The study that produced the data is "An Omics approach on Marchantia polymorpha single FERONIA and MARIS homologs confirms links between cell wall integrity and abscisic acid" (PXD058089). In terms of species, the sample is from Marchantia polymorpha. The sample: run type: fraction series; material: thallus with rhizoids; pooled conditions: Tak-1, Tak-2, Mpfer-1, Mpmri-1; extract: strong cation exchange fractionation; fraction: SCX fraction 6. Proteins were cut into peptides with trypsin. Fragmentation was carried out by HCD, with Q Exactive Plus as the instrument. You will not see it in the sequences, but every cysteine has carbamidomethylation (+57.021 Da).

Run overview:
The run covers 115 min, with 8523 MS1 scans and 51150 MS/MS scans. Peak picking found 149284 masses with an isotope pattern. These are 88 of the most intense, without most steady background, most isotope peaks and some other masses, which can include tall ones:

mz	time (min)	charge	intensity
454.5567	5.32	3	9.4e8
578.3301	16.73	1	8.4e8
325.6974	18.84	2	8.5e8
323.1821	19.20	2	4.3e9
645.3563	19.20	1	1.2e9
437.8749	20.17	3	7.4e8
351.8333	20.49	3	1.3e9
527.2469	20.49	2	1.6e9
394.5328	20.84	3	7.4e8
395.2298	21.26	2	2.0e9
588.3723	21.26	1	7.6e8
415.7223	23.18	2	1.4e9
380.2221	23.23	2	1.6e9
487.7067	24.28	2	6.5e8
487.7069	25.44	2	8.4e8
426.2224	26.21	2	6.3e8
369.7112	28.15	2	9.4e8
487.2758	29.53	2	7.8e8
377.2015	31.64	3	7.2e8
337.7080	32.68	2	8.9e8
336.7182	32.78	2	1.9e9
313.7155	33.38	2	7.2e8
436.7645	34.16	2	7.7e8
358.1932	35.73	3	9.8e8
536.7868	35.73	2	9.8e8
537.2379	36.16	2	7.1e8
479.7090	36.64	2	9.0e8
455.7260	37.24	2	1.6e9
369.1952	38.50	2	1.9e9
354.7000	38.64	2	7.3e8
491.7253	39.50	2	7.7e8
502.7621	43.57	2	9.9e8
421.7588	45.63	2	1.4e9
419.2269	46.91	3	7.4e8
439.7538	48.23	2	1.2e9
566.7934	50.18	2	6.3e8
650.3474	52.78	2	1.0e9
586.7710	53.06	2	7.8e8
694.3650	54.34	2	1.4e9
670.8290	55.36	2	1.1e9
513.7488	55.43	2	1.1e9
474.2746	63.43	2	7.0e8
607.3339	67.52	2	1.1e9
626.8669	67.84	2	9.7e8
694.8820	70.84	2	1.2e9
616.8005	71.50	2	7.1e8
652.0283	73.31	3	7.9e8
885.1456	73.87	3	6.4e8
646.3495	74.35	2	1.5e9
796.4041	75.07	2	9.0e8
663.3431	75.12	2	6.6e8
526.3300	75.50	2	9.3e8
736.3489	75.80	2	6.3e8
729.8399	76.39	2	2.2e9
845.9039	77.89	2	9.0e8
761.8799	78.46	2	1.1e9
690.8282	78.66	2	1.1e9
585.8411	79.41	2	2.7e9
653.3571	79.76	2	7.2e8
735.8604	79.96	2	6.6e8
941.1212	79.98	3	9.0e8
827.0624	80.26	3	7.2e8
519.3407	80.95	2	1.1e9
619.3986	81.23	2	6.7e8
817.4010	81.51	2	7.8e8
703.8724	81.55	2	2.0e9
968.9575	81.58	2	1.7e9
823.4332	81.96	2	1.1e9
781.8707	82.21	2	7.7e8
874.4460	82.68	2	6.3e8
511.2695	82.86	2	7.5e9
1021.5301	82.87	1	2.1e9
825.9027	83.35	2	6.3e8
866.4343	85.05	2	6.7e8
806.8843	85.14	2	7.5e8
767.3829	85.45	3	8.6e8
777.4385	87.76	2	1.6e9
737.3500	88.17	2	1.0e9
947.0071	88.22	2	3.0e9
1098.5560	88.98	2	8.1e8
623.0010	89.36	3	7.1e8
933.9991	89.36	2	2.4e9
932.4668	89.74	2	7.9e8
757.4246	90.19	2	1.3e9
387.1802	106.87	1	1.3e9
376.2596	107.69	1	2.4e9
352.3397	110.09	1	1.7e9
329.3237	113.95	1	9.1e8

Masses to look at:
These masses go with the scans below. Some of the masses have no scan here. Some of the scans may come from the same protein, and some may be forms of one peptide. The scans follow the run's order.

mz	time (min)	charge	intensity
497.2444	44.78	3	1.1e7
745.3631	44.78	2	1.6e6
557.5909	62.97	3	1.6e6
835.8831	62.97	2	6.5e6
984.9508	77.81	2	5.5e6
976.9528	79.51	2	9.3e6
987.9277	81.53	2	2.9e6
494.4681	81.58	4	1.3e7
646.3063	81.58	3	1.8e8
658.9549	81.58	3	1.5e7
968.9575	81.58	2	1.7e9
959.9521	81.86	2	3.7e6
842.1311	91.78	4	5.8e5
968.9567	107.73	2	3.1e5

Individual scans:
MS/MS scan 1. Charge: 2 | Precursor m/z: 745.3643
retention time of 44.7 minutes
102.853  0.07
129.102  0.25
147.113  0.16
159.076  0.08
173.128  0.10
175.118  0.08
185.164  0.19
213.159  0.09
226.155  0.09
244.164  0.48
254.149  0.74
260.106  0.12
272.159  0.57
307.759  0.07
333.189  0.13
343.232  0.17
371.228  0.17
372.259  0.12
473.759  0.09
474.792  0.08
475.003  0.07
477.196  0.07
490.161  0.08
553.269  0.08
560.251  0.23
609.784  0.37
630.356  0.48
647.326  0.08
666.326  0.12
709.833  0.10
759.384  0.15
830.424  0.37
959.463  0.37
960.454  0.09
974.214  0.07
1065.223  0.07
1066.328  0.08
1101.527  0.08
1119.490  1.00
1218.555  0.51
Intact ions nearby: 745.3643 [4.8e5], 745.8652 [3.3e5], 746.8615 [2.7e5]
Candidates, best first:
1. ASIVCEAEEEKPK, 99%
Protein: Ribulose bisphosphate carboxylase/oxygenase activase, chloroplastic (AXG93_3242s1460, A0A176WIP6)
Peak assignments: y1-H2O 129.102 | y1 147.113 | b2 159.076 | int(IV-CO) 185.164 | int(IV) 213.159 | y2-H2O 226.155 | y2 244.164 | b3-H2O 254.149 | int(VC) 260.106 | b3 272.159 | a4 343.232 | b4 371.228 | y3 372.259 | int(CEAE) 490.161 | y9 2+ 560.251 | y10 2+ 609.784 | y11 2+ 666.326 | y6 759.384 | y7 830.424 | y8 959.463 | y9 1119.490 | y10 1218.555

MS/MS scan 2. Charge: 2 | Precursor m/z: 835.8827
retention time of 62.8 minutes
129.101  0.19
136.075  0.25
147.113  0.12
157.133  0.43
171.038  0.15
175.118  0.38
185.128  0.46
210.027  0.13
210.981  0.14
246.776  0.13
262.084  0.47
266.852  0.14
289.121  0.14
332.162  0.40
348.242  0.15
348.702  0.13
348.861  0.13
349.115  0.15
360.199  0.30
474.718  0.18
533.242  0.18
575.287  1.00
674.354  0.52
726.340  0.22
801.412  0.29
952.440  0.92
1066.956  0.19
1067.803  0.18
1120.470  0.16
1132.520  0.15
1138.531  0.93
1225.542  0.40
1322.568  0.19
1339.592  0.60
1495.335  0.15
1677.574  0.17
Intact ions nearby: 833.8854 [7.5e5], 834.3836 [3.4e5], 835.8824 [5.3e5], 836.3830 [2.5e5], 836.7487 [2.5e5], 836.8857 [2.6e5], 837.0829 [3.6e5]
Candidates, best first:
1. AIM(+15.99)NSWDYVSQGQR, 99%
Protein: Ribulose bisphosphate carboxylase/oxygenase activase, chloroplastic (AXG93_3242s1460, A0A176WIP6)
Peak assignments: immonium Y 136.075 | a2 157.133 | y1 175.118 | b2 185.128 | int(M(+15.99)N) 262.084 | b3 332.162 | int(M(+15.99)NS) 349.115 | y3 360.199 | b5 533.242 | y5 575.287 | y6 674.354 | y8 952.440 | y9 1138.531 | y10 1225.542 | y11-NH3 1322.568 | y11 1339.592

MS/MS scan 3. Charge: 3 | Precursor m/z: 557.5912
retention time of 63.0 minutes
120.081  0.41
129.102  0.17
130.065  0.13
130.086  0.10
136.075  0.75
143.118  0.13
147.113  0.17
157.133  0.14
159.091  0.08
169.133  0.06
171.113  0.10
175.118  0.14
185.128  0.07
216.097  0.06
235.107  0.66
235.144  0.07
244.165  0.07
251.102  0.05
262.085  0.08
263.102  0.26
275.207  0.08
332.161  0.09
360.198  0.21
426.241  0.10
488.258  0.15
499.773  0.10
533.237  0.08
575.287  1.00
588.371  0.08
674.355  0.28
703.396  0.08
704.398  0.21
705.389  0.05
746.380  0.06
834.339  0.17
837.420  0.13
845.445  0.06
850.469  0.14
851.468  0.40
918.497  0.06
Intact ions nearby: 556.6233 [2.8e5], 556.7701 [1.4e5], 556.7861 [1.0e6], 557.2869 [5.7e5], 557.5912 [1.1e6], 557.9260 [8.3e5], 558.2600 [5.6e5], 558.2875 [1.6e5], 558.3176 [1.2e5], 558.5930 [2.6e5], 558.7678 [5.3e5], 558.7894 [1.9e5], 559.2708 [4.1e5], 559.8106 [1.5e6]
Same neutral mass as scan 2, at another charge and at about the same time. Shared peaks include that scan's b2, b3, b5, y1, y3, y5 and y6.
Candidates, best first:
1. AIM(+15.99)NSWDYVSQGQR, 98%
Protein: Ribulose bisphosphate carboxylase/oxygenase activase, chloroplastic (AXG93_3242s1460, A0A176WIP6)
Peak assignments: immonium Y 136.075 | a2 157.133 | immonium W 159.091 | y1 175.118 | b2 185.128 | int(SQ) 216.097 | int(M(+15.99)N) 262.085 | b3 332.161 | y3 360.198 | y4 488.258 | b5 533.237 | y5 575.287 | y6 674.355 | b7 834.339 | y7 837.420

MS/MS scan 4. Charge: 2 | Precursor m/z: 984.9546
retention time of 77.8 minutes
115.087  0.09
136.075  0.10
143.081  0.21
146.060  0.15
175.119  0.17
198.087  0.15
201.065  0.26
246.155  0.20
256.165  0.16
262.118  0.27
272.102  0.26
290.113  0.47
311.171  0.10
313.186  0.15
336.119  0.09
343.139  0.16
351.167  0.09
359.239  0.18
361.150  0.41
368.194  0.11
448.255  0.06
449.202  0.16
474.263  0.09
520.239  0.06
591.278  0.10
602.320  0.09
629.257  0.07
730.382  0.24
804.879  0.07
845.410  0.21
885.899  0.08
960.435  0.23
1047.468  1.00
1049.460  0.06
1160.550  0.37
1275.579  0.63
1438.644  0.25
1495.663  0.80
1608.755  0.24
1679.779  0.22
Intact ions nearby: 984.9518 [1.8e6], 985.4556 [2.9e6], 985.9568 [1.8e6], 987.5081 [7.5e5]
Candidates, best first:
1. W(+31.99)AALGYDISDDQQDIAR, 90%
Protein: Ribulose bisphosphate carboxylase/oxygenase activase, chloroplastic (AXG93_3242s1460, A0A176WIP6)
Peak assignments: int(AA-CO) 115.087 | immonium Y 136.075 | int(AA) 143.081 | y1 175.119 | y2 246.155 | int(AAL) 256.165 | a2 262.118 | b2-H2O 272.102 | b2 290.113 | int(AALG) 313.186 | int(GYD) 336.119 | b3-H2O 343.139 | y3 359.239 | b3 361.150 | int(LGYD) 449.202 | y4 474.263 | y5 602.320 | y6 730.382 | y14 2+ 804.879 | y7 845.410 | y8 960.435 | y9 1047.468 | y10 1160.550 | y11 1275.579 | y12 1438.644 | y14 1608.755 | y15 1679.779

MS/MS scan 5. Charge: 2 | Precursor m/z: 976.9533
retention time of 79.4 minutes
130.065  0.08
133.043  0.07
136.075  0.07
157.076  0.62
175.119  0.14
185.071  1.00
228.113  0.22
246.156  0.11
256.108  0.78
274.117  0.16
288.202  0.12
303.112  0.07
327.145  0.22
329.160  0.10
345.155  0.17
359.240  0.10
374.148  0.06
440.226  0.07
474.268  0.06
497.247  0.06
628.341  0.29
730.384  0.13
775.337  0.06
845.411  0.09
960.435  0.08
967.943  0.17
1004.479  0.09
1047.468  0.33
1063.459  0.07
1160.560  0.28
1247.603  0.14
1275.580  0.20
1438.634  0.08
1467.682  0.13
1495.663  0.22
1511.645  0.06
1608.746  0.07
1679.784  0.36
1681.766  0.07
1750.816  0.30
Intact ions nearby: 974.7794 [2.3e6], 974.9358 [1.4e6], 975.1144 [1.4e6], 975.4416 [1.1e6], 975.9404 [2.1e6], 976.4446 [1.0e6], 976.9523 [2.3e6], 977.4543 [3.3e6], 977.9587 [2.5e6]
Compared with scan 4, the neutral mass is about 16.00 Da lighter. Shared peaks include that scan's y7, y8, y9, y10, y11, y12, y14 and y15. Moved by the same mass: that scan's b2 to 274.117, b3 to 345.155.
Candidates, best first:
1. W(+15.99)AALGYDISDDQQDIAR, 90%
Protein: Ribulose bisphosphate carboxylase/oxygenase activase, chloroplastic (AXG93_3242s1460, A0A176WIP6)
Peak assignments: immonium Y 136.075 | y1 175.119 | y2 246.156 | b2-H2O 256.108 | b2 274.117 | b3-H2O 327.145 | b3 345.155 | y3 359.240 | b4-H2O 440.226 | y4 474.268 | b5-H2O 497.247 | y6 730.384 | b7-H2O 775.337 | y7 845.411 | y8 960.435 | parent-H2O 2+ 967.943 | y9 1047.468 | y10 1160.560 | y11 1275.580 | y12 1438.634 | y13 1495.663 | y14 1608.746 | y15 1679.784 | y16 1750.816

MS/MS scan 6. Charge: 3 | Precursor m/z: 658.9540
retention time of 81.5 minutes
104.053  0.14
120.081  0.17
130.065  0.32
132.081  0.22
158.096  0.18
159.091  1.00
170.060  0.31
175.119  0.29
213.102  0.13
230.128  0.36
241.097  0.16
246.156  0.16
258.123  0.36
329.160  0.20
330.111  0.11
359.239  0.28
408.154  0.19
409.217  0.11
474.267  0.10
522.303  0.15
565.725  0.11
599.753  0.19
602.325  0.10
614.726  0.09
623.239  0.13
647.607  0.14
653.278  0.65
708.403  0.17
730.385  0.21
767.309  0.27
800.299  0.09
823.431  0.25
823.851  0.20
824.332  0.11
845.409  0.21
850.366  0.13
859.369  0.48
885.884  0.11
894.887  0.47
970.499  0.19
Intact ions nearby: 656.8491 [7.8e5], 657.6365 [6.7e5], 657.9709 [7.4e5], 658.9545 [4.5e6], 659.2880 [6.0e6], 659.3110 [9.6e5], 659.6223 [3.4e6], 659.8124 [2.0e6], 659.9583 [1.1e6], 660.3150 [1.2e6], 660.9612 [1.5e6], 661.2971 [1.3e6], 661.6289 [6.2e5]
Against scan 4, this peptide measures about 5.95 Da heavier. Shared peaks include that scan's y1, y2, y3, y4, y5, y6 and y7.
Candidates, best first:
1. WAALGYDISDDQQDIAR plus a calcium ion in place of two protons (+37.947 Da), site not determined, 90%
Protein: Ribulose bisphosphate carboxylase/oxygenase activase, chloroplastic (AXG93_3242s1460, A0A176WIP6)
Peak assignments: immonium W 159.091 | y1 175.119 | a2 230.128 | y2 246.156 | b2 258.123 | b3 329.160 | y3 359.239 | y4 474.267 | y5 602.325 | parent-NH3 3+ 653.278 | y6 730.385 | y13 2+ 767.309 | y14 2+ 823.851 | y7 845.409 | y15-H2O 2+ 850.366 | y15 2+ 859.369 | y16-H2O 2+ 885.884 | y16 2+ 894.887

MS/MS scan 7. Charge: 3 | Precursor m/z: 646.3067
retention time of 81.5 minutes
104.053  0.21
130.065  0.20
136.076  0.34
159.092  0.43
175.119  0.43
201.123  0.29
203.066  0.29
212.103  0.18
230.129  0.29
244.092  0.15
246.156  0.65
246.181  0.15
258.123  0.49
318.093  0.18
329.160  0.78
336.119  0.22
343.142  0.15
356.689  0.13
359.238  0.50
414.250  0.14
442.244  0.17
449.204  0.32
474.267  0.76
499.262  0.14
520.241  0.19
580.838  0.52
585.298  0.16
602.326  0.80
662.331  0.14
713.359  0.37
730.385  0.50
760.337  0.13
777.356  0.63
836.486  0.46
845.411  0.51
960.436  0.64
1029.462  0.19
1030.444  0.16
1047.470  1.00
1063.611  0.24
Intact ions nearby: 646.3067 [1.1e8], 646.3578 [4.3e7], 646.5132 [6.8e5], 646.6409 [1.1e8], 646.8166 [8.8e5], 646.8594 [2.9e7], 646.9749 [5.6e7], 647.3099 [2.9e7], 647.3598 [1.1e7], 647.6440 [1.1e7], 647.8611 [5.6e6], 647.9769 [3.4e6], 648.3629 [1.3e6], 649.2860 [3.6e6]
Compared with scan 5, the neutral mass is about 15.99 Da lighter. The peaks in common include that scan's y1, y2, y3, y4, y6, y7, y8 and y9. Shifted by that mass: that scan's b2 to 258.123, b3 to 329.160.
Candidates, best first:
1. WAALGYDISDDQQDIAR, 99%
Protein: Ribulose bisphosphate carboxylase/oxygenase activase, chloroplastic (AXG93_3242s1460, A0A176WIP6)
Peak assignments: immonium Y 136.076 | immonium W 159.092 | y1 175.119 | int(IS) 201.123 | int(SD) 203.066 | a2 230.129 | int(DQ) 244.092 | y2 246.156 | b2 258.123 | int(SDD) 318.093 | b3 329.160 | int(GYD) 336.119 | y6-H2O 2+ 356.689 | y3 359.238 | a4 414.250 | b4 442.244 | int(LGYD) 449.204 | y4 474.267 | b5 499.262 | y5-NH3 585.298 | y5 602.326 | b6 662.331 | y6-NH3 713.359 | y6 730.385 | b7 777.356 | y7 845.411 | y8 960.436 | y9-H2O 1029.462 | y9-NH3 1030.444 | y9 1047.470

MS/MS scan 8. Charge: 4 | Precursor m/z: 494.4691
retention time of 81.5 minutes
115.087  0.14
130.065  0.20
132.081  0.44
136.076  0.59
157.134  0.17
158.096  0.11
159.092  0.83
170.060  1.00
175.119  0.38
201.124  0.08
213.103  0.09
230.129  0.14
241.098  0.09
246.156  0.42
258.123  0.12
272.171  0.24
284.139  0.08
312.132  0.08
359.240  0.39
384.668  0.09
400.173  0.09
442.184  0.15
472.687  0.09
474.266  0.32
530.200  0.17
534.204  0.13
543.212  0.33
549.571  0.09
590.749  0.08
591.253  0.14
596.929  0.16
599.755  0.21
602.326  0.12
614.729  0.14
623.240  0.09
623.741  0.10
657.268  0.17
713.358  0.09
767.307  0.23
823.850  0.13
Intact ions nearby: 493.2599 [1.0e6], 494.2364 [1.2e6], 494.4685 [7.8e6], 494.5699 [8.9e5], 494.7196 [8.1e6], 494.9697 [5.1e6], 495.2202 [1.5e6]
Candidates, best first: none found

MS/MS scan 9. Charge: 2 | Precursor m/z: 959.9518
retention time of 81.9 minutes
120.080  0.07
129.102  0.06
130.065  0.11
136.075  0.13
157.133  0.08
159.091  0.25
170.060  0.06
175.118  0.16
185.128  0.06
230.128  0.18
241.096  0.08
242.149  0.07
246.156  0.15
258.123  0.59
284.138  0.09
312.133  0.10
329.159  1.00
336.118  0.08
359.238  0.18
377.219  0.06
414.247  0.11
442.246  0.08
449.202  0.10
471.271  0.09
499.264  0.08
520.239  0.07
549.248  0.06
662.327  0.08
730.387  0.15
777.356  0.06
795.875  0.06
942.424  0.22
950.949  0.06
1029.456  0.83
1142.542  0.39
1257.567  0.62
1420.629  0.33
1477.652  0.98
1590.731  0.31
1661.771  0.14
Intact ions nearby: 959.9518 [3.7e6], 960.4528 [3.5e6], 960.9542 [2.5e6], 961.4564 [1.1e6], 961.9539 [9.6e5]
Candidates, best first:
1. WAALGYDISD(-18.01)DQQDIAR, 45%
2. WAALGYDISDD(-18.01)QQDIAR, 45%
Protein: Ribulose bisphosphate carboxylase/oxygenase activase, chloroplastic (AXG93_3242s1460, A0A176WIP6)
Peak assignments for the leading candidate: immonium Y 136.075 | int(AL-CO) 157.133 | immonium W 159.091 | y1 175.118 | int(AL) 185.128 | a2 230.128 | int(ALG) 242.149 | y2 246.156 | b2 258.123 | b3 329.159 | int(GYD) 336.118 | y3 359.238 | a4 414.247 | b4 442.246 | int(LGYD) 449.202 | a5 471.271 | b5 499.264 | b6 662.327 | y6 730.387 | b7 777.356 | y14 2+ 795.875 | y8 942.424 | parent-H2O 2+ 950.949 | y9 1029.456 | y10 1142.542 | y11 1257.567 | y12 1420.629 | y13 1477.652 | y14 1590.731 | y15 1661.771

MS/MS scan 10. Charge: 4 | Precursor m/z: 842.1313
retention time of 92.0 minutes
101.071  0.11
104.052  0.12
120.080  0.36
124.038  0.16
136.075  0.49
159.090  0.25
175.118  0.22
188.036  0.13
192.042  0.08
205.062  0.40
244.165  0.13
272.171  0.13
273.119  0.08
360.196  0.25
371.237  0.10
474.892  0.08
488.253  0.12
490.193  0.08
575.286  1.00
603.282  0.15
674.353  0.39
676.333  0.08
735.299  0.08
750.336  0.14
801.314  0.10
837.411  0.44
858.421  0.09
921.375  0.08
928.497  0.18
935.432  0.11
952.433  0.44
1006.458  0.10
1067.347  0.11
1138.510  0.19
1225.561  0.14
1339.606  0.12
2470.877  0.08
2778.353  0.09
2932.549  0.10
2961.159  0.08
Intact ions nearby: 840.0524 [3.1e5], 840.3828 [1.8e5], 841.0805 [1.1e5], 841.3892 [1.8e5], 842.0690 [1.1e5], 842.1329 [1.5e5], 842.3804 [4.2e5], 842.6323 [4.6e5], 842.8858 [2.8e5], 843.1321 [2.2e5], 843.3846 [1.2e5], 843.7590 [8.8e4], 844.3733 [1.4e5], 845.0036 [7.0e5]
Relative to scan 3, this peptide measures about 1694.74 Da heavier. Shared peaks include scan 3's y1, y3, y4, y5, y6 and y7.
Candidates, best first:
1. GM(+15.99)VDALFQGATGM(+15.99)GTQNAIMNSWDYVSQGQR, 55%
2. GM(+15.99)VDALFQGATGMGTQNAIM(+15.99)NSWDYVSQGQR, 45%
Protein: Ribulose bisphosphate carboxylase/oxygenase activase, chloroplastic (AXG93_3242s1460, A0A176WIP6)
Peak assignments for the leading candidate: immonium Q 101.071 | immonium M 104.052 | immonium F 120.080 | immonium Y 136.075 | immonium W 159.090 | y1 175.118 | b2 205.062 | int(SQG) 273.119 | y3 360.196 | y4 488.253 | b5 490.193 | y5 575.286 | b6 603.282 | y6 674.353 | b7 750.336 | y7 837.411 | b9 935.432 | y8 952.433 | b10 1006.458 | y9 1138.510 | y10 1225.561 | y11 1339.606

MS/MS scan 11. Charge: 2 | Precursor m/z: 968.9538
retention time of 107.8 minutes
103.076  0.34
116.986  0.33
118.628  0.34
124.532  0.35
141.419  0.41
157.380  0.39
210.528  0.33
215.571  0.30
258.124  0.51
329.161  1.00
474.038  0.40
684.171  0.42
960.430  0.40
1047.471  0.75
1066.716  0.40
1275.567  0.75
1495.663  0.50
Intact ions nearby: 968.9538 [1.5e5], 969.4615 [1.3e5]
Same neutral mass as scan 7, at another charge, but 26 min later. The peaks in common include that scan's b2, b3, y8 and y9.
Candidates, best first:
1. WAALGYDISDDQQDIAR, 90%
Protein: Ribulose bisphosphate carboxylase/oxygenase activase, chloroplastic (AXG93_3242s1460, A0A176WIP6)
Peak assignments: b2 258.124 | b3 329.161 | y8 960.430 | y9 1047.471 | y11 1275.567 | y13 1495.663

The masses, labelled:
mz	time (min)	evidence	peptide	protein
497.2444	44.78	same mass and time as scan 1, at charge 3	ASIVCEAEEEKPK	Ribulose bisphosphate carboxylase/oxygenase activase, chloroplastic (A0A176WIP6)
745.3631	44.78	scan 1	ASIVCEAEEEKPK	Ribulose bisphosphate carboxylase/oxygenase activase, chloroplastic (A0A176WIP6)
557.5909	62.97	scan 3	AIM(+15.99)NSWDYVSQGQR	Ribulose bisphosphate carboxylase/oxygenase activase, chloroplastic (A0A176WIP6)
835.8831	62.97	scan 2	AIM(+15.99)NSWDYVSQGQR	Ribulose bisphosphate carboxylase/oxygenase activase, chloroplastic (A0A176WIP6)
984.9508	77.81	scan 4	W(+31.99)AALGYDISDDQQDIAR	Ribulose bisphosphate carboxylase/oxygenase activase, chloroplastic (A0A176WIP6)
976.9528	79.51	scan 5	W(+15.99)AALGYDISDDQQDIAR	Ribulose bisphosphate carboxylase/oxygenase activase, chloroplastic (A0A176WIP6)
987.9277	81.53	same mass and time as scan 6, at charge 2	WAALGYDISDDQQDIAR with a calcium ion in place of two protons (+37.947 Da); the site is not settled	Ribulose bisphosphate carboxylase/oxygenase activase, chloroplastic (A0A176WIP6)
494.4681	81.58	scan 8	no label	-
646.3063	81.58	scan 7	WAALGYDISDDQQDIAR	Ribulose bisphosphate carboxylase/oxygenase activase, chloroplastic (A0A176WIP6)
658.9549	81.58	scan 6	WAALGYDISDDQQDIAR plus a calcium ion in place of two protons (+37.947 Da), site not determined	Ribulose bisphosphate carboxylase/oxygenase activase, chloroplastic (A0A176WIP6)
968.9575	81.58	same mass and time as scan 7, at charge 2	WAALGYDISDDQQDIAR	Ribulose bisphosphate carboxylase/oxygenase activase, chloroplastic (A0A176WIP6)
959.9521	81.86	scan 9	WAALGYDISD(-18.01)DQQDIAR (site uncertain)	Ribulose bisphosphate carboxylase/oxygenase activase, chloroplastic (A0A176WIP6)
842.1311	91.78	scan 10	GM(+15.99)VDALFQGATGM(+15.99)GTQNAIMNSWDYVSQGQR (site uncertain)	Ribulose bisphosphate carboxylase/oxygenase activase, chloroplastic (A0A176WIP6)
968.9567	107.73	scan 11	WAALGYDISDDQQDIAR	Ribulose bisphosphate carboxylase/oxygenase activase, chloroplastic (A0A176WIP6)

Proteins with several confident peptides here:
- Scans 1, 2, 3, 4, 5, 6, 7, 9, 10 and 11: 4 peptides of Ribulose bisphosphate carboxylase/oxygenase activase, chloroplastic (AXG93_3242s1460, A0A176WIP6). These scans cover residues 53-65, 71-87 and 90-120 of its 479 residues.